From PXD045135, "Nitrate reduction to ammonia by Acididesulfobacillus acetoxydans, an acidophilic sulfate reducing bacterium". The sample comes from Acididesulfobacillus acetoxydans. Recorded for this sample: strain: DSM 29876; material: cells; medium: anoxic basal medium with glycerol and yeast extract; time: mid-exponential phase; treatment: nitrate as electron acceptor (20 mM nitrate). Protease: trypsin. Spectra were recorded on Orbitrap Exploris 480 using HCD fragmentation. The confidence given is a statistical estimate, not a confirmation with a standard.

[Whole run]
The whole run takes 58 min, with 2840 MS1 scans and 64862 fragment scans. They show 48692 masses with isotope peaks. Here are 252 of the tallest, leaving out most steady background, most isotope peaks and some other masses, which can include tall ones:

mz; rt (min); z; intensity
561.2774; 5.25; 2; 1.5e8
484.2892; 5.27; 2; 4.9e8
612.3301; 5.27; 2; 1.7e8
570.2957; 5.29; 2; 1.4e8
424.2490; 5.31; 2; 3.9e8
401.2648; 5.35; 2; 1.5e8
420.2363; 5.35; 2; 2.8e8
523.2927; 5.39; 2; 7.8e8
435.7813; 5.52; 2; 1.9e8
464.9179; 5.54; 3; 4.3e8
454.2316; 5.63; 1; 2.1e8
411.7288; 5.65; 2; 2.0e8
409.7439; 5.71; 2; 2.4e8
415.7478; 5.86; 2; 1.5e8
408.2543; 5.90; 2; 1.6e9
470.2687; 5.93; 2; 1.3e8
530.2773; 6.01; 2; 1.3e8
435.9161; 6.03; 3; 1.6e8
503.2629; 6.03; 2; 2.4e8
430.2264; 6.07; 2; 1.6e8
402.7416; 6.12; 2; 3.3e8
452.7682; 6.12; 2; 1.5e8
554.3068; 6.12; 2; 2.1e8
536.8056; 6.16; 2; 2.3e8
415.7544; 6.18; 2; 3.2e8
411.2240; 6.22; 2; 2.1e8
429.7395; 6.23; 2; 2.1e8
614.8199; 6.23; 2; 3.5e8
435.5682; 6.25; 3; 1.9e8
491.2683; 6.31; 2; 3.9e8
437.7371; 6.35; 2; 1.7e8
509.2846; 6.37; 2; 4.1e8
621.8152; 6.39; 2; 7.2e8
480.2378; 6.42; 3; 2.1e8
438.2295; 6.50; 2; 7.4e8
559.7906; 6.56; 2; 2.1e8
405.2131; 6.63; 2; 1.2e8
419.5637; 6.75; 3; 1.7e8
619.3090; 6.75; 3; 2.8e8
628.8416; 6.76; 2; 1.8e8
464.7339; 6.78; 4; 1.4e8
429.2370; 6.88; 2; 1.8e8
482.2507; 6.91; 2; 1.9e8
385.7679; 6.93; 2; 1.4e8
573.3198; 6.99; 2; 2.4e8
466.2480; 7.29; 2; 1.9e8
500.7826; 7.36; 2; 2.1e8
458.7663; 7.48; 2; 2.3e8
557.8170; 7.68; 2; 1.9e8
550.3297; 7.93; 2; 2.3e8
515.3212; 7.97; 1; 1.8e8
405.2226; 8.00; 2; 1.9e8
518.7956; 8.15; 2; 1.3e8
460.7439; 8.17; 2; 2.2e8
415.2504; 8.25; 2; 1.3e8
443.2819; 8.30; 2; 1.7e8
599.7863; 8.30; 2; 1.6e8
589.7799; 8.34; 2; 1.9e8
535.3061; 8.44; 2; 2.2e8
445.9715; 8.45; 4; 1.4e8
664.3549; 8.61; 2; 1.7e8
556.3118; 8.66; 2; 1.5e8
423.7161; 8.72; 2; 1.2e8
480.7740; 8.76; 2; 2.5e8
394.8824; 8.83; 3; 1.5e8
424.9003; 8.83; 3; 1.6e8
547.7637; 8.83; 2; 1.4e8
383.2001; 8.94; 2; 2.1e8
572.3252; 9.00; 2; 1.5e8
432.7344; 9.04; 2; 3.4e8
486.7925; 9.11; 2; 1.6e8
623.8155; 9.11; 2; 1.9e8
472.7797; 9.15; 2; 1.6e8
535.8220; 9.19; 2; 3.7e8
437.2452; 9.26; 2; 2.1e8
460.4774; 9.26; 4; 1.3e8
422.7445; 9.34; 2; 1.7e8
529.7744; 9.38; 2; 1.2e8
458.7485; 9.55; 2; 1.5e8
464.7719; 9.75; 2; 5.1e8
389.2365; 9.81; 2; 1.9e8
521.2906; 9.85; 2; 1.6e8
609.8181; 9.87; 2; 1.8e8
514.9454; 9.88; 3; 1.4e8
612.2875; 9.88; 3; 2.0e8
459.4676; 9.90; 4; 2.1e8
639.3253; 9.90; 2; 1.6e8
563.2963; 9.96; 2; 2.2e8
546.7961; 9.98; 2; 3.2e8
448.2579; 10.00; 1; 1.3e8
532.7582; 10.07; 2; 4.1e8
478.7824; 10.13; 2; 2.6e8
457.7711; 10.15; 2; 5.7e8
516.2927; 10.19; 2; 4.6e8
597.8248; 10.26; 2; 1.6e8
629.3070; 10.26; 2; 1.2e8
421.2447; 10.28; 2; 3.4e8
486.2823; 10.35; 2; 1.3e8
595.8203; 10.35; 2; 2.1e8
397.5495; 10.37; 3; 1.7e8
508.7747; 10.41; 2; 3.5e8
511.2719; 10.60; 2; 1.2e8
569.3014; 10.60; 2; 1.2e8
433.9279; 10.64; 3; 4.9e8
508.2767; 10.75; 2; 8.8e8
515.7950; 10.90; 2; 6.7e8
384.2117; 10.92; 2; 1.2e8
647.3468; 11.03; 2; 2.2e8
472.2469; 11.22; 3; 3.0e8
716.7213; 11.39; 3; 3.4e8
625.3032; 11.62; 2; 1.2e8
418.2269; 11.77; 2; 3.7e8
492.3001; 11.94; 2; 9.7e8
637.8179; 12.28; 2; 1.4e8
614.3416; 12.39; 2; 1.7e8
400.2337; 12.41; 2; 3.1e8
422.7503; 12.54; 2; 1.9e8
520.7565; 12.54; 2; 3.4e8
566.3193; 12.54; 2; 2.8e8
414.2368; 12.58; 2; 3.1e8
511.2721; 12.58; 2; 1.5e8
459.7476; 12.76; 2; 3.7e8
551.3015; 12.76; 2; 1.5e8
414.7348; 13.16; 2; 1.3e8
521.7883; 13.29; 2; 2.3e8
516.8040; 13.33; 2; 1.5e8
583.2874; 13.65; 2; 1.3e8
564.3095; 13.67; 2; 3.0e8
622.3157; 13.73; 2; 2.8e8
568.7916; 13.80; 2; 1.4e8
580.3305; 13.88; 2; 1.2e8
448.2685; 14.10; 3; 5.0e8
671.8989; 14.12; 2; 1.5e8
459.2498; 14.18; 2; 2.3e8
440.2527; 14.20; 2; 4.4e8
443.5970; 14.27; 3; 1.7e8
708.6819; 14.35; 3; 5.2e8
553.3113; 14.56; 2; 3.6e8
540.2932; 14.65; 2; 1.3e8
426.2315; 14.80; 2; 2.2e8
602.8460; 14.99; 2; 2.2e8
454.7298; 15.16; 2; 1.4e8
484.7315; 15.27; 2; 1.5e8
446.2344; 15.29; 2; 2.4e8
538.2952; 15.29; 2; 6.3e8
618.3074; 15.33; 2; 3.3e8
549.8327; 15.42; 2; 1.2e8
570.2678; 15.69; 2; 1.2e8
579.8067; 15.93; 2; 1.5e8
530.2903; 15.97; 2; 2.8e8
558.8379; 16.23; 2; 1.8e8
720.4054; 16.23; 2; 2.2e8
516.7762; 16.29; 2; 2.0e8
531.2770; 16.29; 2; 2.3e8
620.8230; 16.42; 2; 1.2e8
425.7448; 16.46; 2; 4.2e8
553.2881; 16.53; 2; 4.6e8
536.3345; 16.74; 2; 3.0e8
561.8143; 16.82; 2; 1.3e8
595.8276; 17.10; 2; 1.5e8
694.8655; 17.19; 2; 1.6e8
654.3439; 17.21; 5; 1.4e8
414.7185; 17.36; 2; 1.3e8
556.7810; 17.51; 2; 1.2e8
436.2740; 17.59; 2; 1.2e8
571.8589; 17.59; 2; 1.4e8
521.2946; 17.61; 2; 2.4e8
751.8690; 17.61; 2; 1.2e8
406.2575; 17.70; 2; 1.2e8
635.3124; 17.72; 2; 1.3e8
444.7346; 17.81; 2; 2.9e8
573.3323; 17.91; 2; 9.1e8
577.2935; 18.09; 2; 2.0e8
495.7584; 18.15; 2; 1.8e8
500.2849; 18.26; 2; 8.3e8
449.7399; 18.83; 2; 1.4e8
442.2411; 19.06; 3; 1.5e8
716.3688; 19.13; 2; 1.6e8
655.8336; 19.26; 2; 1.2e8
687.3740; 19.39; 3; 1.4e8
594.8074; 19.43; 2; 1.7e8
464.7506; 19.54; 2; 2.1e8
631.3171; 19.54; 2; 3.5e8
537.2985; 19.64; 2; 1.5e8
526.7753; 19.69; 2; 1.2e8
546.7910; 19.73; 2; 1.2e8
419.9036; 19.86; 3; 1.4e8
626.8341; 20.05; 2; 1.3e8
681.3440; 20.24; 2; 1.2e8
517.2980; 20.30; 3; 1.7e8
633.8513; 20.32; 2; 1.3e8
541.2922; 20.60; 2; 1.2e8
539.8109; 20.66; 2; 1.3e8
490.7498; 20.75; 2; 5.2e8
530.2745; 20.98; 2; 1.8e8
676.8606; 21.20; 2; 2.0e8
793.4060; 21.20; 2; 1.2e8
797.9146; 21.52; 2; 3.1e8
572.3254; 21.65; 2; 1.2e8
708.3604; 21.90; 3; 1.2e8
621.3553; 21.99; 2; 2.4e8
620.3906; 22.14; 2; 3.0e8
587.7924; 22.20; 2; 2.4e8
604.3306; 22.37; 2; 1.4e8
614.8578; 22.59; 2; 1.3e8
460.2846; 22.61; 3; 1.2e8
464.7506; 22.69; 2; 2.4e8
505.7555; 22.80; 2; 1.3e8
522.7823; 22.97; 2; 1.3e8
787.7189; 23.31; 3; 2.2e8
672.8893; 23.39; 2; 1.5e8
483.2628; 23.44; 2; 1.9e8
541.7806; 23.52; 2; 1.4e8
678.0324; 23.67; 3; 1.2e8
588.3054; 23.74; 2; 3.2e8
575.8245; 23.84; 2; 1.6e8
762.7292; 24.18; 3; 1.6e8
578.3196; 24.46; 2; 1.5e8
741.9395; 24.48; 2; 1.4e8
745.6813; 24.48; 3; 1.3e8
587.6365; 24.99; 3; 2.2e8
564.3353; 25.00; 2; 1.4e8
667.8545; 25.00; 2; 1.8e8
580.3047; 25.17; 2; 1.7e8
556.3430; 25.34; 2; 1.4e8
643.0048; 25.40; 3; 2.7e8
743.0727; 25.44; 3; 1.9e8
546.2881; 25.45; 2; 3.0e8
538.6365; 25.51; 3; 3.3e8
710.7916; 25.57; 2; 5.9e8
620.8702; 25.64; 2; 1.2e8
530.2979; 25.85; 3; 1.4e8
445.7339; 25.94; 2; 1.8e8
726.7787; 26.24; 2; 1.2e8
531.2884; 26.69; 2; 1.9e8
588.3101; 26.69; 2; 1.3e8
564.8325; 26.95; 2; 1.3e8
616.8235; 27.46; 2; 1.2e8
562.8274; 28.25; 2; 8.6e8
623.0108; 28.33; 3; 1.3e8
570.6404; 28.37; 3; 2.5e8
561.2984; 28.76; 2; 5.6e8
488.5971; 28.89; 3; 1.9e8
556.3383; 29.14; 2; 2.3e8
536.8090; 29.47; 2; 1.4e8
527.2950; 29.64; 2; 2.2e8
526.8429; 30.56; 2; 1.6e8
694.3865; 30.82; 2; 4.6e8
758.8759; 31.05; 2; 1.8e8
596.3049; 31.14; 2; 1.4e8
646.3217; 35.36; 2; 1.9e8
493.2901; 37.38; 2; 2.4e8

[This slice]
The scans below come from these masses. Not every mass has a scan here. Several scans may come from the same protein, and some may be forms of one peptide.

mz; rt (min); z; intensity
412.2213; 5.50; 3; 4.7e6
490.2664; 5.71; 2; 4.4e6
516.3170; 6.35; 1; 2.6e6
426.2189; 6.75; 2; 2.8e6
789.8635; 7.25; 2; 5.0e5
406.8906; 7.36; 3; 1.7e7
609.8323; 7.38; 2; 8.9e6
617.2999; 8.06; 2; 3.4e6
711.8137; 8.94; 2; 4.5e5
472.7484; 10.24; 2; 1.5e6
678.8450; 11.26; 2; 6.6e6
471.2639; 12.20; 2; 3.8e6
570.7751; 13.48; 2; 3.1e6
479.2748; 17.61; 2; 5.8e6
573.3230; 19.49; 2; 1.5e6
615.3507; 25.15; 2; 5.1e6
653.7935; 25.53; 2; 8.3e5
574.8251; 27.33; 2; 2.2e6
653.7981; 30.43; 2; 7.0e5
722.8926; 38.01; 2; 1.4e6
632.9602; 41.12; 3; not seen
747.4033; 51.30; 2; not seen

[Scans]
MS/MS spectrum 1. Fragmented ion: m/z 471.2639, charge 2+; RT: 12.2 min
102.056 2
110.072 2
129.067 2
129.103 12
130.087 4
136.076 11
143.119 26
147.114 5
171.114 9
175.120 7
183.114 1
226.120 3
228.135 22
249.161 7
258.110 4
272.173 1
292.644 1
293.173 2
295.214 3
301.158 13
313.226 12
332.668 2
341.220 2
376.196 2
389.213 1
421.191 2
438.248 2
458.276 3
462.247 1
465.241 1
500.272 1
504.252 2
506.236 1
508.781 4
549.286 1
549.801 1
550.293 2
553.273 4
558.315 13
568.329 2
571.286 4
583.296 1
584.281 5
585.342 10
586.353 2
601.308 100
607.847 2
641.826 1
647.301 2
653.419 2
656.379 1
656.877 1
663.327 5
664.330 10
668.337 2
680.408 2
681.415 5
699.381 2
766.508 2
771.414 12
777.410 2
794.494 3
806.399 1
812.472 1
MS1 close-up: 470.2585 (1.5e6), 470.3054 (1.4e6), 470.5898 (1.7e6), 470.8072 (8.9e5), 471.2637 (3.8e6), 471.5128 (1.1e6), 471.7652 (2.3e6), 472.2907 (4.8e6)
Assignment: GLGIPQNSR
Match confidence: very strong
Source protein: DUF86 domain-containing protein (DEACI_1709, A0A8S0Y3Z9)
Fragment matches: 143.119: a_2; 171.114: b_2; 175.120: y_1; 226.120: internal PQ; 228.135: b_3; 292.644: y_5-NH3^2; 301.158: y_5^2; 313.226: a_4; 341.220: b_4; 376.196: y_3; 504.252: y_4; 583.296: y_5-H2O; 584.281: y_5-NH3; 601.308: y_5; 771.414: y_7

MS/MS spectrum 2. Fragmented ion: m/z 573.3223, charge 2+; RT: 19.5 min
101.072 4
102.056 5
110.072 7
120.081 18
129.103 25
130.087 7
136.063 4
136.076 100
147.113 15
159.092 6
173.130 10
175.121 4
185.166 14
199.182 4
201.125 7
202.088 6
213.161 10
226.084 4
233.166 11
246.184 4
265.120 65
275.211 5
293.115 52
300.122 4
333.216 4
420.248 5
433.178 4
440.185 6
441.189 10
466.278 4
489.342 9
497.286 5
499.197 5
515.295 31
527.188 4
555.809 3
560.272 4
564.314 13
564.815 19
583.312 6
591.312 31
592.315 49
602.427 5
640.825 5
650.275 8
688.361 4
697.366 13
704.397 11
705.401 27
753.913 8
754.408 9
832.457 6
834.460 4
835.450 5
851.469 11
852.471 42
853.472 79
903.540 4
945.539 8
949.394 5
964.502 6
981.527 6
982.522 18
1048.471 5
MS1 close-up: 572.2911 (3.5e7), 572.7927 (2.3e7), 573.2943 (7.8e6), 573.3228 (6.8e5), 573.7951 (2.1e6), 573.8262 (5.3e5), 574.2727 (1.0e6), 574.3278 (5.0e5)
Assignment: QNDWLTLKK
Match confidence: strong
Source protein: Rqc2 homolog RqcH (rqcH, A0A8S0W9S4)
Fragment matches: 101.072: a_1; 129.103: y_1-H2O; 130.087: y_1-NH3; 147.113: y_1; 159.092: immonium W; 226.084: b_2-NH3; 275.211: y_2; 489.342: y_4; 527.188: b_4-NH3; 564.314: precursor-H2O^2; 564.815: precursor-NH3^2; 602.427: y_5; 903.540: y_7; 981.527: b_8-H2O
Looks chimeric with: YEFIGNSSVK (2+), giving 246.184: y_2; 293.115: b_2; 333.216: y_3; 420.248: y_4; 440.185: b_3; 591.312: y_6; 704.397: y_7; 851.469: y_8

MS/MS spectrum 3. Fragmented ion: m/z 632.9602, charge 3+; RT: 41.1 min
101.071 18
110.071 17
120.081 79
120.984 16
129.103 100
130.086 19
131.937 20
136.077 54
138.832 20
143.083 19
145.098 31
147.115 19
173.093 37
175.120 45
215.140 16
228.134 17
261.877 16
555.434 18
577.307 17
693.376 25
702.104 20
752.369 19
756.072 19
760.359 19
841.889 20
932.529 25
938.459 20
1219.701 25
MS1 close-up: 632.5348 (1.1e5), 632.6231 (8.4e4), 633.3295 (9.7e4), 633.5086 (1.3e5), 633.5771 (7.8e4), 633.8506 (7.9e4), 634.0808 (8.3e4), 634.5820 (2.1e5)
Assignment: unidentified

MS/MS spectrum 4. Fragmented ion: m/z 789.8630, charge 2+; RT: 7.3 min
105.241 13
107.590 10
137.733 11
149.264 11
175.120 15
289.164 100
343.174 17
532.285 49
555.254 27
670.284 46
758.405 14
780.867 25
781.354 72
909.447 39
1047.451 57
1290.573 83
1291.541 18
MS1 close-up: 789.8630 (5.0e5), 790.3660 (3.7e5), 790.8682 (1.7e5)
Assignment: RGEPDDYVDKDNR
Match confidence: very strong
Source protein: AMP-dependent synthetase/ligase (DEACI_2642, A0A8S0W8Q8)
Fragment matches: 175.120: y_1; 289.164: y_2; 343.174: b_3; 532.285: y_4; 555.254: b_5; 670.284: b_6; 780.867: precursor-H2O^2; 781.354: precursor-NH3^2; 909.447: y_7; 1047.451: b_9; 1290.573: b_11

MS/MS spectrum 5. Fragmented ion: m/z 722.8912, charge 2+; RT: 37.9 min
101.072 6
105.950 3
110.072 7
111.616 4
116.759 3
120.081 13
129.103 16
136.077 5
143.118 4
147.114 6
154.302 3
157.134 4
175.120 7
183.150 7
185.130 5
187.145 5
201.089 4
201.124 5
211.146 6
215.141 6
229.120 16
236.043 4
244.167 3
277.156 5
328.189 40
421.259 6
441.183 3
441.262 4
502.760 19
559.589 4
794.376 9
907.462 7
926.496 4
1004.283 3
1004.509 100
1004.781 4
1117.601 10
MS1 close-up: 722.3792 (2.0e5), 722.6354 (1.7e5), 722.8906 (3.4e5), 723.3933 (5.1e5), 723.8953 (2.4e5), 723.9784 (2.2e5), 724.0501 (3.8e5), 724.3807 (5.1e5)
Assignment: IDVLPLEEDFVR
Match confidence: very strong
Source protein: Copper-exporting P-type ATPase (DEACI_1058, A0A8S0Y287)
Fragment matches: 120.081: immonium F; 175.120: y_1; 183.150: internal LP-CO; 201.124: a_2; 211.146: internal LP; 229.120: b_2; 328.189: b_3; 421.259: y_3; 502.760: y_8^2; 794.376: y_6; 907.462: y_7; 1004.509: y_8; 1117.601: y_9

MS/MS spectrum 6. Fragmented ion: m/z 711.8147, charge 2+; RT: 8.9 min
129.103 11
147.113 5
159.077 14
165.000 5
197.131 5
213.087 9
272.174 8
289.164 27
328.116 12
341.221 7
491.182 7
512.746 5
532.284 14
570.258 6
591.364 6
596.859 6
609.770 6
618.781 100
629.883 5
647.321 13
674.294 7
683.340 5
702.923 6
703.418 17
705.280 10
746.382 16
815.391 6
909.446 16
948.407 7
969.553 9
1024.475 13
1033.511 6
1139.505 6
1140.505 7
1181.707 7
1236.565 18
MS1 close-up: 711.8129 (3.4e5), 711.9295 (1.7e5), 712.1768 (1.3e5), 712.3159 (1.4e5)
Against scan 4, this peptide measures about 156.10 Da lighter. Shared peaks include scan 4's y_2, y_4 and y_7.
Assignment: GEPDDYVDKDNR
Match confidence: very strong
Source protein: AMP-dependent synthetase/ligase (DEACI_2642, A0A8S0W8Q8)
Fragment matches: 159.077: a_2; 213.087: internal PD; 289.164: y_2; 328.116: internal PDD; 491.182: internal PDDY; 512.746: y_8^2; 532.284: y_4; 570.258: y_9^2; 609.770: y_10-H2O^2; 618.781: y_10^2; 647.321: y_5; 674.294: y_11-H2O^2; 705.280: internal PDDYVD; 746.382: y_6; 909.446: y_7; 1024.475: y_8; 1139.505: y_9; 1140.505: y_9+i; 1236.565: y_10

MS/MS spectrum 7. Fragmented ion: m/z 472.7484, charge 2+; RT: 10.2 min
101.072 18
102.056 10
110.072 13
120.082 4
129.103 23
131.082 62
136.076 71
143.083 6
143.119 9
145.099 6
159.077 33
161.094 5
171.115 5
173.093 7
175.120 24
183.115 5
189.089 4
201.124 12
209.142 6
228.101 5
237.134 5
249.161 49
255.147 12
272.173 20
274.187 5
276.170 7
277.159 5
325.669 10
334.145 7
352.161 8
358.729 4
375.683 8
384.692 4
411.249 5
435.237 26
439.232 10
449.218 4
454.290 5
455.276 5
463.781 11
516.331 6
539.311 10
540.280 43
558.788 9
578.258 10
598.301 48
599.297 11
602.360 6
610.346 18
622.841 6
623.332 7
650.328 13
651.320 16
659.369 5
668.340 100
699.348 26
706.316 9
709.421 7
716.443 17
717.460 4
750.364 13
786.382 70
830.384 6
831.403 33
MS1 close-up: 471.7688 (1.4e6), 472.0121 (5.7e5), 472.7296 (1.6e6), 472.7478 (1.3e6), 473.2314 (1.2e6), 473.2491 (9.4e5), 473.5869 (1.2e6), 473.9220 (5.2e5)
Assignment: LYQTYTR
Match confidence: very strong
Source protein: Rqc2 homolog RqcH (rqcH, A0A8S0W9S4)
Fragment matches: 101.072: immonium Q; 136.076: immonium Y; 175.120: y_1; 249.161: a_2; 276.170: y_2; 277.159: b_2; 325.669: y_5-H2O^2; 439.232: y_3; 540.280: y_4; 650.328: y_5-H2O; 651.320: b_5-H2O; 668.340: y_5; 831.403: y_6
Looks chimeric with: HVDPEQVAQHVR (3+), giving 237.134: b_2; 274.187: y_2; 352.161: b_3; 411.249: y_3; 449.218: b_4; 539.311: y_4; 578.258: b_5; 610.346: y_5; 706.316: b_6

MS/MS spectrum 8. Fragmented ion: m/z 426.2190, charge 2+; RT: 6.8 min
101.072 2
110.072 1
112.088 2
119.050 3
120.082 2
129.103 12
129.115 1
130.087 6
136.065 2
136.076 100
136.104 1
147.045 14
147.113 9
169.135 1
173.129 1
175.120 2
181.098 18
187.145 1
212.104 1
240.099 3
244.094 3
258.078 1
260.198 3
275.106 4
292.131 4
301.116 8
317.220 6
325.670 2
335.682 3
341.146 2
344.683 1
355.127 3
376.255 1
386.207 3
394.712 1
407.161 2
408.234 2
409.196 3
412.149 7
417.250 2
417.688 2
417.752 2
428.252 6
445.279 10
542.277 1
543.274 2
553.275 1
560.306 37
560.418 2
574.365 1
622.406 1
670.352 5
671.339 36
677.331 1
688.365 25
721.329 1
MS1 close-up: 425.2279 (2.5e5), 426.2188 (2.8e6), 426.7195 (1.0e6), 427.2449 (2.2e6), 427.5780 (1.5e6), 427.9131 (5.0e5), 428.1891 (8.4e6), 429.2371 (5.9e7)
Assignment: YQDQGLK
Match confidence: very strong
Source protein: Copper-exporting P-type ATPase (DEACI_1058, A0A8S0Y287)
Fragment matches: 101.072: immonium Q; 129.103: y_1-H2O; 130.087: y_1-NH3; 136.076: immonium Y; 147.113: y_1; 244.094: internal QD; 260.198: y_2; 275.106: b_2-NH3; 292.131: b_2; 301.116: internal DQG; 317.220: y_3; 335.682: y_6-H2O^2; 344.683: y_6^2; 407.161: b_3; 428.252: y_4-NH3; 445.279: y_4; 543.274: y_5-NH3; 560.306: y_5; 670.352: y_6-H2O; 671.339: y_6-NH3; 688.365: y_6

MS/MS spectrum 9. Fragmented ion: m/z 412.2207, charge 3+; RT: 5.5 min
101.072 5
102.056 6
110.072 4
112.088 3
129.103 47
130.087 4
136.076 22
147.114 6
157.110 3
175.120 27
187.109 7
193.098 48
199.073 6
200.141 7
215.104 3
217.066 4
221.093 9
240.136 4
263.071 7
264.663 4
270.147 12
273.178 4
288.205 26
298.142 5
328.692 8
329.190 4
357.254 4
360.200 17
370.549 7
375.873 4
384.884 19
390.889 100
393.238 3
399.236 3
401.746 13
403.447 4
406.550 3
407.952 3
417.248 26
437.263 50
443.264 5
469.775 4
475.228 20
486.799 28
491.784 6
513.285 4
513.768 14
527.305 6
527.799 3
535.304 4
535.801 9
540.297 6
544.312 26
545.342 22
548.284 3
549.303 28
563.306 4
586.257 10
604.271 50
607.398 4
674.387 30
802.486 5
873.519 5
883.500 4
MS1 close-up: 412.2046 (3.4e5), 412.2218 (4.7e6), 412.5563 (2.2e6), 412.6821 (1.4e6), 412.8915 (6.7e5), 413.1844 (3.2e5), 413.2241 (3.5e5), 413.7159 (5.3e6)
Assignment: M[Oxidation]DVAKEKELR
Match confidence: very strong
Source protein: NADH-quinone oxidoreductase subunit B (nuoB, A0A8S0VY75)
Fragment matches: 102.056: immonium E; 112.088: immonium R-NH3; 157.110: y_1-H2O; 175.120: y_1; 199.073: b_2-CH4SO; 263.071: b_2; 264.663: y_4-NH3^2; 273.178: y_4^2; 288.205: y_2; 298.142: b_3-CH4SO; 328.692: y_5-H2O^2; 390.889: precursor-CH4SO^3; 399.236: y_3-H2O; 401.746: y_6^2; 406.550: precursor-NH3^3; 417.248: y_3; 437.263: y_7^2; 486.799: y_8^2; 535.304: y_9-H2O^2; 535.801: y_9-NH3^2; 544.312: y_9^2; 545.342: y_4; 674.387: y_5; 802.486: y_6; 873.519: y_7

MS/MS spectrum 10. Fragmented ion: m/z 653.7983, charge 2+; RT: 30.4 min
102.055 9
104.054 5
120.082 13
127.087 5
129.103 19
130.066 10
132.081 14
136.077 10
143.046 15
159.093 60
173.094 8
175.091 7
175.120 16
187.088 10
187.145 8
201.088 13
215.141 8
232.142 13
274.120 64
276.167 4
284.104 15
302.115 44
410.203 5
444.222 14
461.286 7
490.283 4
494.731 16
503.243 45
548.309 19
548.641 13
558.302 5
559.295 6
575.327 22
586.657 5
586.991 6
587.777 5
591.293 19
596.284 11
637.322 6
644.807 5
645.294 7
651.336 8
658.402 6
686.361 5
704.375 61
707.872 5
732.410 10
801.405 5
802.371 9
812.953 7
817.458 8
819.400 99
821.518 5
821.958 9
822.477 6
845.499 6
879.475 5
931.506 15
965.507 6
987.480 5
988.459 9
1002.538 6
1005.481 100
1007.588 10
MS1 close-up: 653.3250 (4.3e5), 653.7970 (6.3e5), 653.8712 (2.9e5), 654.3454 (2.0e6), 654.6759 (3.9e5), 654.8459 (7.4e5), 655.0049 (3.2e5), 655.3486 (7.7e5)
Assignment: TMNMSPWFHR
Match confidence: weak
Source protein: AMP-dependent synthetase/ligase (DEACI_2642, A0A8S0W8Q8), if the peptide is right
Fragment matches: 104.054: immonium M; 120.082: immonium F; 159.093: immonium W; 175.120: y_1; 645.294: precursor-NH3^2
Looks chimeric with: FGTANILFPDGR (2+), giving 232.142: y_2; 444.222: y_4; 591.293: y_5; 704.375: y_6; 817.458: y_7; 931.506: y_8; 1002.538: y_9

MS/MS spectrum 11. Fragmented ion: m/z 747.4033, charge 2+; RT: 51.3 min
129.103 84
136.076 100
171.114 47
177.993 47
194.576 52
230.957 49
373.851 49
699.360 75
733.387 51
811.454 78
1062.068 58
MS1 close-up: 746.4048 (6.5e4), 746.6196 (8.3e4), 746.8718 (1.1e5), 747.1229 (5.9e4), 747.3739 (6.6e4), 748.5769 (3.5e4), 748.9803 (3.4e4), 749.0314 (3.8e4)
Assignment: KLNIYEETLGSAR
Match confidence: weak
Source protein: Rqc2 homolog RqcH (rqcH, A0A8S0W9S4), if the peptide is right
Fragment matches: 136.076: immonium Y; 733.387: y_7

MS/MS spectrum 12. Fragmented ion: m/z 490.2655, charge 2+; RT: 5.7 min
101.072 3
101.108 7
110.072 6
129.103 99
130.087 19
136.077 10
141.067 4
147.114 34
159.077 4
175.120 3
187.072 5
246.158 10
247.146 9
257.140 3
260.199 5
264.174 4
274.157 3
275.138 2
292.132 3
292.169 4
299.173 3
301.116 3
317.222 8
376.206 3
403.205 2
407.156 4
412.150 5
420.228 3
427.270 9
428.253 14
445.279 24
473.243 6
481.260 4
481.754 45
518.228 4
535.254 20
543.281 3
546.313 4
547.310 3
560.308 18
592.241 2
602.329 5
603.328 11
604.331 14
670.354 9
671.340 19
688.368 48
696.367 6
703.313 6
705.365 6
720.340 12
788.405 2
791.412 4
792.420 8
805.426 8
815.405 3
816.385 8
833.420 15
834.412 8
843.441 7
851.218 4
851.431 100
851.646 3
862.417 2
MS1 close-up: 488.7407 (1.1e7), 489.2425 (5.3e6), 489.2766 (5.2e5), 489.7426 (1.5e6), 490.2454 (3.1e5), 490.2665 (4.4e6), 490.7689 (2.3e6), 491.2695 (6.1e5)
Against scan 8, the neutral mass is about 128.09 Da heavier. The peaks in common include scan 8's y_1, y_2, y_3, y_4, y_5 and y_6. Moved by the same mass: scan 8's b_2 to 420.228 (b_3 here), b_3 to 535.254 (b_4 here).
Assignment: KYQDQGLK
Match confidence: very strong
Source protein: Copper-exporting P-type ATPase (DEACI_1058, A0A8S0Y287)
Fragment matches: 101.072: immonium Q; 101.108: a_1; 129.103: y_1-H2O; 130.087: y_1-NH3; 136.077: immonium Y; 147.114: y_1; 260.199: y_2; 264.174: a_2; 274.157: b_2-H2O; 275.138: b_2-NH3; 292.132: internal YQ; 292.169: b_2; 299.173: internal QGL; 301.116: internal DQG; 317.222: y_3; 403.205: b_3-NH3; 407.156: internal YQD; 420.228: b_3; 427.270: y_4-H2O; 428.253: y_4-NH3; 445.279: y_4; 481.260: precursor-H2O^2; 481.754: precursor-NH3^2; 518.228: b_4-NH3; 535.254: b_4; 543.281: y_5-NH3; 560.308: y_5; 670.354: y_6-H2O; 671.340: y_6-NH3; 688.368: y_6; 703.313: b_6-NH3; 720.340: b_6; 805.426: a_7; 815.405: b_7-H2O; 833.420: b_7; 834.412: y_7-NH3; 851.431: y_7

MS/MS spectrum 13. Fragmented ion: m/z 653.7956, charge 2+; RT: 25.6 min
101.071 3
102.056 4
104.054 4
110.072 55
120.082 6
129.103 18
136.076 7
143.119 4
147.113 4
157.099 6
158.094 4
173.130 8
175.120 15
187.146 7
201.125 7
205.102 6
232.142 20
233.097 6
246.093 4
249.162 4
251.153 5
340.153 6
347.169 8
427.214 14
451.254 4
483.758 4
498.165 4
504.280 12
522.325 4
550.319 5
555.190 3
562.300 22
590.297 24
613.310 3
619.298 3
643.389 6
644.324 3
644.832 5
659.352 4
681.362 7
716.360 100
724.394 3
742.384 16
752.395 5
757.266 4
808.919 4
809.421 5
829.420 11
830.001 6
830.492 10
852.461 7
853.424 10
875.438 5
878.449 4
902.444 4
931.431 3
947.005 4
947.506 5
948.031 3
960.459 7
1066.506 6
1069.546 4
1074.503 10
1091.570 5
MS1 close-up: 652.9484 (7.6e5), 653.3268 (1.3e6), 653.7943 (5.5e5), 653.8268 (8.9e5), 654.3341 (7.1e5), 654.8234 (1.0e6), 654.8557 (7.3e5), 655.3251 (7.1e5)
Assignment: TMNMSPWFHR
Match confidence: very strong
Source protein: AMP-dependent synthetase/ligase (DEACI_2642, A0A8S0W8Q8)
Fragment matches: 104.054: immonium M; 110.072: immonium H; 120.082: immonium F; 158.094: y_1-NH3; 175.120: y_1; 205.102: a_2; 233.097: b_2; 742.384: y_5; 829.420: y_6; 960.459: y_7; 1074.503: y_8

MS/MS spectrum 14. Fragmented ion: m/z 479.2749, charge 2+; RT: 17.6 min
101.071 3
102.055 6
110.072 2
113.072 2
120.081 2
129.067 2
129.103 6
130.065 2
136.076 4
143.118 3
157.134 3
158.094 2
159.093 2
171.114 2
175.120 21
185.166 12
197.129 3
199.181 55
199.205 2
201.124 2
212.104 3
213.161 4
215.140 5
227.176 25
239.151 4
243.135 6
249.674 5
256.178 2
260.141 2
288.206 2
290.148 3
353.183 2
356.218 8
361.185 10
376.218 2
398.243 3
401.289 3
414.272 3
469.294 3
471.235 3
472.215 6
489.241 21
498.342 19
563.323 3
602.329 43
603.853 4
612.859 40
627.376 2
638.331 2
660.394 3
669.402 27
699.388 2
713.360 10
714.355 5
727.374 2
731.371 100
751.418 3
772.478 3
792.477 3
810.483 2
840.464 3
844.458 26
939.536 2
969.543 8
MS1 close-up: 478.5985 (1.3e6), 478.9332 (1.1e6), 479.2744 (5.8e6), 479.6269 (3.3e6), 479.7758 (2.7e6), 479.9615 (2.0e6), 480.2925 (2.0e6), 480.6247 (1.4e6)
Assignment: LLELQADR
Match confidence: very strong
Source protein: Copper-exporting P-type ATPase (DEACI_1058, A0A8S0Y287)
Fragment matches: 101.071: immonium Q; 102.055: immonium E; 158.094: y_1-NH3; 175.120: y_1; 199.181: a_2; 215.140: internal LE-CO; 227.176: b_2; 243.135: internal LE; 290.148: y_2; 356.218: b_3; 361.185: y_3; 471.235: y_4-H2O; 472.215: y_4-NH3; 489.241: y_4; 602.329: y_5; 713.360: y_6-H2O; 731.371: y_6; 844.458: y_7
Looks chimeric with: VLVRPSGTEPLIR (3+), giving 213.161: b_2; 288.206: y_2; 401.289: y_3; 498.342: y_4; 810.483: b_8; 939.536: b_9; 969.543: y_9

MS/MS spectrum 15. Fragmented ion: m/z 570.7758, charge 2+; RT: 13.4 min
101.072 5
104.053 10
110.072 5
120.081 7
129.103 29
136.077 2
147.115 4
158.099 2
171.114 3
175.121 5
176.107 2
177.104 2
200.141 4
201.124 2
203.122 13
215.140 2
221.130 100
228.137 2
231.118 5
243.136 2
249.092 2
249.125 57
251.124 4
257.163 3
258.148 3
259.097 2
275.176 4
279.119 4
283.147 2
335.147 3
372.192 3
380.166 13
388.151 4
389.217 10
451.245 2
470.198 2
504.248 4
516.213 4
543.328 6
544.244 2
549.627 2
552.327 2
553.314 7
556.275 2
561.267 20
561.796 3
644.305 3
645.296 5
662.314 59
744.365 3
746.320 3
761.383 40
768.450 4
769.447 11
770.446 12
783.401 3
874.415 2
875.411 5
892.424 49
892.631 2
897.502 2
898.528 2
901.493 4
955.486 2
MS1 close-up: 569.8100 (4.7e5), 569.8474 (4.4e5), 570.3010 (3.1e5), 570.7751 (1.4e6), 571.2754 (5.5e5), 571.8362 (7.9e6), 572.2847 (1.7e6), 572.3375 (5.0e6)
Assignment: TFMVTGDNQK
Match confidence: very strong
Source protein: Copper-exporting P-type ATPase (DEACI_1058, A0A8S0Y287)
Fragment matches: 101.072: immonium Q; 104.053: immonium M; 120.081: immonium F; 129.103: y_1-H2O; 147.115: y_1; 201.124: internal VT; 203.122: internal MV-CO; 221.130: a_2; 231.118: internal MV; 249.125: b_2; 251.124: internal FM-CO; 257.163: y_2-H2O; 258.148: y_2-NH3; 275.176: y_2; 279.119: internal FM; 372.192: y_3-NH3; 380.166: b_3; 388.151: internal TGDN; 389.217: y_3; 504.248: y_4; 544.244: y_5-NH3; 561.267: y_5; 644.305: y_6-H2O; 662.314: y_6; 761.383: y_7; 874.415: y_8-H2O; 892.424: y_8

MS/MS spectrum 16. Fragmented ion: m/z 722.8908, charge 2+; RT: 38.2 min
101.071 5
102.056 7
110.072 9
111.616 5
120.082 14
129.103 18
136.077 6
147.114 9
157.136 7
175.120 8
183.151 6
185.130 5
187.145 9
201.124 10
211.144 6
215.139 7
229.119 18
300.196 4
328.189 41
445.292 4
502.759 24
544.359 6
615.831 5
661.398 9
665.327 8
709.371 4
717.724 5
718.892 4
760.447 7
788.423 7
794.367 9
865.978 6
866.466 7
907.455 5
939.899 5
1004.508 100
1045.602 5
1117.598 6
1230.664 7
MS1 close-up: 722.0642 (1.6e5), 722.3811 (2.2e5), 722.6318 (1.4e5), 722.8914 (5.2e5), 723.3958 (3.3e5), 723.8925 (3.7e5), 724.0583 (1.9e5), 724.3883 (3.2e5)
Same precursor as scan 5 and at about the same time. Shared peaks include that scan's b_2, b_3, y_1, y_6, y_7, y_8, y_8^2 and y_9.
Assignment: IDVLPLEEDFVR
Match confidence: very strong
Source protein: Copper-exporting P-type ATPase (DEACI_1058, A0A8S0Y287)
Fragment matches: 102.056: immonium E; 120.082: immonium F; 175.120: y_1; 183.151: internal LP-CO; 201.124: a_2; 211.144: internal LP; 229.119: b_2; 300.196: a_3; 328.189: b_3; 502.759: y_8^2; 665.327: y_5; 794.367: y_6; 907.455: y_7; 1004.508: y_8; 1117.598: y_9

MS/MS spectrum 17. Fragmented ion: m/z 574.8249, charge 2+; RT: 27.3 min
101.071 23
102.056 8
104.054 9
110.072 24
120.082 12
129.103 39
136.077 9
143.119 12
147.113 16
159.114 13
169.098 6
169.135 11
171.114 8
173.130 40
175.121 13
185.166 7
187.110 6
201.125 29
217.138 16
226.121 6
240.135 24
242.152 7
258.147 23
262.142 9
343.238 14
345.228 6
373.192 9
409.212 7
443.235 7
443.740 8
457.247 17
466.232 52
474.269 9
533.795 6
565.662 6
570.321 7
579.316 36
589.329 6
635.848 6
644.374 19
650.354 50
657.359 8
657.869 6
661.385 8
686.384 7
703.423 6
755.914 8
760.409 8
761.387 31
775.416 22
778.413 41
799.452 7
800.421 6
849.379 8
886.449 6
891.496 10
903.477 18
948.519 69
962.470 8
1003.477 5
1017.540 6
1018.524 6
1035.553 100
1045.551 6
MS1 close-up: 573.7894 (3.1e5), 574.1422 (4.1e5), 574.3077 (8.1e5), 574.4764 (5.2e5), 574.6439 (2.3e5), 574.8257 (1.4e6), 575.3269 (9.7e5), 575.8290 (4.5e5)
Assignment: ISGLQAIGFDK
Match confidence: very strong
Source protein: Copper-exporting P-type ATPase (DEACI_1058, A0A8S0Y287)
Fragment matches: 101.071: immonium Q; 120.082: immonium F; 129.103: y_1-H2O; 143.119: internal GL-CO; 147.113: y_1; 171.114: internal GL; 173.130: a_2; 201.125: b_2; 240.135: b_3-H2O; 242.152: internal LQ; 258.147: b_3; 262.142: y_2; 409.212: y_3; 466.232: y_4; 579.316: y_5; 650.354: y_6; 760.409: y_7-H2O; 761.387: y_7-NH3; 778.413: y_7; 891.496: y_8; 948.519: y_9; 1017.540: y_10-H2O; 1018.524: y_10-NH3; 1035.553: y_10
Looks chimeric with: LMQMAVELGR (2+), giving 175.121: y_1; 345.228: y_3; 373.192: b_3; 474.269: y_4; 644.374: y_6; 775.416: y_7; 903.477: y_8

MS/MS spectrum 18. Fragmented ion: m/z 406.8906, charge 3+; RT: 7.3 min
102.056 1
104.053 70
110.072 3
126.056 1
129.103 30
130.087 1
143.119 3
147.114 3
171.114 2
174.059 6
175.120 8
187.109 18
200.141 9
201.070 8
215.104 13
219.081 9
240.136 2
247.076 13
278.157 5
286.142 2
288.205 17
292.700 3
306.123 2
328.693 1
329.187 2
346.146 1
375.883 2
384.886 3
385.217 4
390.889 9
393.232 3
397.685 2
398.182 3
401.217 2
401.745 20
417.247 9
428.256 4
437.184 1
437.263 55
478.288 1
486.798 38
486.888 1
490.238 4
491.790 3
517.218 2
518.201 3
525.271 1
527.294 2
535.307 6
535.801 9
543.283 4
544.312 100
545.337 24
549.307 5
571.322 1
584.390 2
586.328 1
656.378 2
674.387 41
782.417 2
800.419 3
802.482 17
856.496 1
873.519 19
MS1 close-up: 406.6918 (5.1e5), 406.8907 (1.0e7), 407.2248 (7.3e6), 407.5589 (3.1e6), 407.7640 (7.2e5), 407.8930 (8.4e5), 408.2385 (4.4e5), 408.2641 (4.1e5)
Relative to scan 9, the neutral mass is about 15.99 Da lighter. The peaks in common include scan 9's y_3, y_5, y_6, y_6^2, y_7, y_7^2, y_8^2 and y_9^2. Shifted by that mass: that scan's b_2 to 247.076.
Assignment: MDVAKEKELR
Match confidence: very strong
Source protein: NADH-quinone oxidoreductase subunit B (nuoB, A0A8S0VY75)
Fragment matches: 102.056: immonium E; 104.053: immonium M; 143.119: internal VA-CO; 171.114: internal VA; 175.120: y_1; 187.109: internal DV-CO; 200.141: internal AK; 215.104: internal DV; 219.081: a_2; 247.076: b_2; 286.142: internal DVA; 288.205: y_2; 328.693: y_5-H2O^2; 329.187: y_5-NH3^2; 346.146: b_3; 393.232: y_6-NH3^2; 401.217: precursor-NH3^3; 401.745: y_6^2; 417.247: y_3; 428.256: y_7-H2O^2; 437.263: y_7^2; 478.288: y_8-NH3^2; 486.798: y_8^2; 535.307: y_9-H2O^2; 535.801: y_9-NH3^2; 544.312: y_9^2; 656.378: y_5-H2O; 674.387: y_5; 802.482: y_6; 856.496: y_7-NH3; 873.519: y_7

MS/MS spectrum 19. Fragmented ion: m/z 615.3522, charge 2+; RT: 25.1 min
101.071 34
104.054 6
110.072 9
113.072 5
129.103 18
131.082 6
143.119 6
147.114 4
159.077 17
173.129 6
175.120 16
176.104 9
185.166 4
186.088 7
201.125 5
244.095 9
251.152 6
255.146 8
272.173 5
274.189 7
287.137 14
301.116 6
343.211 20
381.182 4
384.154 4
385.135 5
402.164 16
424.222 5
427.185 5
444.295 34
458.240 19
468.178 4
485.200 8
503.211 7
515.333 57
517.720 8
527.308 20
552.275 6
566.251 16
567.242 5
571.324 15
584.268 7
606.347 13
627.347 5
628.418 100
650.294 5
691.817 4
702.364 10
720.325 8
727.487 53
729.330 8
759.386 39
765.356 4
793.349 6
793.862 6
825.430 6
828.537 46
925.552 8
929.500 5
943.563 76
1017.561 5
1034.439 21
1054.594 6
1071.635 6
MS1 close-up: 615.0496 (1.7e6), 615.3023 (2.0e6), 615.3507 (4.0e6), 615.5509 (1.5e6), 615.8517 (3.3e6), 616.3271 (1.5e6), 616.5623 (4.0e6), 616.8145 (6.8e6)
Assignment: TGQDTVLAGIVR
Match confidence: very strong
Source protein: Copper-exporting P-type ATPase (DEACI_1058, A0A8S0Y287)
Fragment matches: 101.071: immonium Q; 131.082: a_2; 159.077: b_2; 173.129: internal TV-CO; 175.120: y_1; 186.088: internal GQ; 201.125: internal TV; 244.095: internal QD; 274.189: y_2; 287.137: b_3; 301.116: internal GQD; 384.154: b_4-H2O; 385.135: b_4-NH3; 402.164: b_4; 444.295: y_4; 485.200: b_5-H2O; 503.211: b_5; 515.333: y_5; 527.308: y_10-H2O^2; 584.268: b_6-H2O; 606.347: precursor-H2O^2; 628.418: y_6; 727.487: y_7; 828.537: y_8; 925.552: y_9-H2O; 943.563: y_9; 1054.594: y_10-NH3
Looks chimeric with: IHDTEHWDPPATGAGIGMIDAPR (4+), giving 251.152: b_2; 272.173: y_2; 343.211: y_3; 458.240: y_4; 571.324: y_5; 702.364: y_6; 759.386: y_7; 1034.439: b_8

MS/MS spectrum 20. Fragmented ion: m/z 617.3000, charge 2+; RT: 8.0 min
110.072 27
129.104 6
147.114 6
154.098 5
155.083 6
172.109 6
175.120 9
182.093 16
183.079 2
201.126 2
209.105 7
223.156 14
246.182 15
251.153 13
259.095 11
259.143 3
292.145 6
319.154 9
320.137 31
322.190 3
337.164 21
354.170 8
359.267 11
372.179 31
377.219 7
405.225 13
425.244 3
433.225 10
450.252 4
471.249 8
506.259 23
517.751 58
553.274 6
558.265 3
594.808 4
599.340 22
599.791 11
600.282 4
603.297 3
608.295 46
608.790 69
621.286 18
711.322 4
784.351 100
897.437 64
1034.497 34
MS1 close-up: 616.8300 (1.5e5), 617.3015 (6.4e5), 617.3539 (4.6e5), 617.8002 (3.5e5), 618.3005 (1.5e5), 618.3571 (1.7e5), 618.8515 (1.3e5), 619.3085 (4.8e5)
Assignment: QAHIYDETTR
Match confidence: very strong
Source protein: AMP-dependent synthetase/ligase (DEACI_2642, A0A8S0W8Q8)
Fragment matches: 110.072: immonium H; 172.109: a_2; 175.120: y_1; 182.093: b_2-H2O; 183.079: b_2-NH3; 209.105: internal AH; 223.156: internal HI-CO; 251.153: internal HI; 259.143: y_2-NH3; 319.154: b_3-H2O; 320.137: b_3-NH3; 322.190: internal AHI; 337.164: b_3; 377.219: y_3; 433.225: b_4-NH3; 450.252: b_4; 506.259: y_4; 517.751: y_8^2; 553.274: y_9^2; 608.295: precursor-H2O^2; 608.790: precursor-NH3^2; 621.286: y_5; 784.351: y_6; 897.437: y_7; 1034.497: y_8

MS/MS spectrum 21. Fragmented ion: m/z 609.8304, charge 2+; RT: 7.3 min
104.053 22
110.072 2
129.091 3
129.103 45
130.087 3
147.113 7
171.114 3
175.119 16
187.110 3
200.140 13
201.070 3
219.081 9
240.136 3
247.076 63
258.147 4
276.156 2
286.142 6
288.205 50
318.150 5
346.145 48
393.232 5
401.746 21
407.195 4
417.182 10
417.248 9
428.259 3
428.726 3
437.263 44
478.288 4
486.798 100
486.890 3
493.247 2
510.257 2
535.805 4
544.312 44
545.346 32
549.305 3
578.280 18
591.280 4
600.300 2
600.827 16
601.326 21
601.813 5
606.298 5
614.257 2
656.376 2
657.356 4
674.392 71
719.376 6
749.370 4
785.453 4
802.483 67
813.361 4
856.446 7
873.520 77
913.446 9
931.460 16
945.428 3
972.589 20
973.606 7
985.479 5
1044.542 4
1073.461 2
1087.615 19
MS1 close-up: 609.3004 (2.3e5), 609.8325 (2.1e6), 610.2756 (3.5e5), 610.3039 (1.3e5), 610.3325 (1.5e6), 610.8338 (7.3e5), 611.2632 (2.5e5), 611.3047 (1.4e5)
Same neutral mass as scan 18, in a different charge state and at about the same time. Shared peaks include that scan's y_3, y_5, y_6, y_6^2, y_7, y_7^2, y_8^2 and y_9^2.
Assignment: MDVAKEKELR
Match confidence: very strong
Source protein: NADH-quinone oxidoreductase subunit B (nuoB, A0A8S0VY75)
Fragment matches: 104.053: immonium M; 171.114: internal VA; 175.119: y_1; 200.140: internal AK; 219.081: a_2; 240.136: internal KE-H2O; 247.076: b_2; 258.147: internal KE; 286.142: internal DVA; 288.205: y_2; 318.150: a_3; 346.145: b_3; 393.232: y_6-NH3^2; 401.746: y_6^2; 417.182: b_4; 417.248: y_3; 428.259: y_7-H2O^2; 437.263: y_7^2; 478.288: y_8-NH3^2; 486.798: y_8^2; 544.312: y_9^2; 545.346: y_4; 600.827: precursor-H2O^2; 601.326: precursor-H2O^2+i; 656.376: y_5-H2O; 657.356: y_5-NH3; 674.392: y_5; 785.453: y_6-NH3; 802.483: y_6; 873.520: y_7; 913.446: b_8-H2O; 931.460: b_8; 972.589: y_8; 1044.542: b_9; 1087.615: y_9

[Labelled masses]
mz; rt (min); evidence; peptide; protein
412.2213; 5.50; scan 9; M[Oxidation]DVAKEKELR; nuoB
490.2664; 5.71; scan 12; KYQDQGLK; Copper-exporting P-type ATPase (A0A8S0Y287)
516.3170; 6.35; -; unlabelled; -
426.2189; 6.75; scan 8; YQDQGLK; Copper-exporting P-type ATPase (A0A8S0Y287)
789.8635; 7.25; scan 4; RGEPDDYVDKDNR; AMP-dependent synthetase/ligase (A0A8S0W8Q8)
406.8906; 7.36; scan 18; MDVAKEKELR; nuoB
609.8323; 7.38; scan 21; MDVAKEKELR; nuoB
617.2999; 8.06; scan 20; QAHIYDETTR; AMP-dependent synthetase/ligase (A0A8S0W8Q8)
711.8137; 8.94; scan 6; GEPDDYVDKDNR; AMP-dependent synthetase/ligase (A0A8S0W8Q8)
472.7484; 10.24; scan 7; LYQTYTR; rqcH
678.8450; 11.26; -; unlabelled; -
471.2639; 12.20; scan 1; GLGIPQNSR; DUF86 domain-containing protein (A0A8S0Y3Z9)
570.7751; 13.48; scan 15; TFMVTGDNQK; Copper-exporting P-type ATPase (A0A8S0Y287)
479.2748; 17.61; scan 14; LLELQADR; Copper-exporting P-type ATPase (A0A8S0Y287)
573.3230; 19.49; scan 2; QNDWLTLKK; rqcH
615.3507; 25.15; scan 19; TGQDTVLAGIVR; Copper-exporting P-type ATPase (A0A8S0Y287)
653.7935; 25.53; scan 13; TMNMSPWFHR; AMP-dependent synthetase/ligase (A0A8S0W8Q8)
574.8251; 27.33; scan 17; ISGLQAIGFDK; Copper-exporting P-type ATPase (A0A8S0Y287)
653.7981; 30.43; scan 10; TMNMSPWFHR (uncertain); AMP-dependent synthetase/ligase (A0A8S0W8Q8), if the peptide is right
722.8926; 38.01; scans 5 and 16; IDVLPLEEDFVR; Copper-exporting P-type ATPase (A0A8S0Y287)
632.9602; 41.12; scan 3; unlabelled; -
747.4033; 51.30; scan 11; KLNIYEETLGSAR (uncertain); rqcH, if the peptide is right

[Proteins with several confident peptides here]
- Scans 2 and 7: 2 peptides of Rqc2 homolog RqcH (rqcH, A0A8S0W9S4). These scans cover residues 234-240 and 491-499 of its 609 residues. Scan 11 may belong here too.
- Scans 4, 6, 13 and 20: 4 peptides of AMP-dependent synthetase/ligase (DEACI_2642, A0A8S0W8Q8). These scans cover residues 183-192, 231-240 and 377-389 of its 555 residues. Scan 10 may belong here too.
- Scans 5, 8, 12, 14, 15, 16, 17 and 19: 7 peptides of Copper-exporting P-type ATPase (DEACI_1058, A0A8S0Y287). These scans cover residues 447-454, 536-547, 643-653, 744-755, 800-809 and 838-845 of its 967 residues.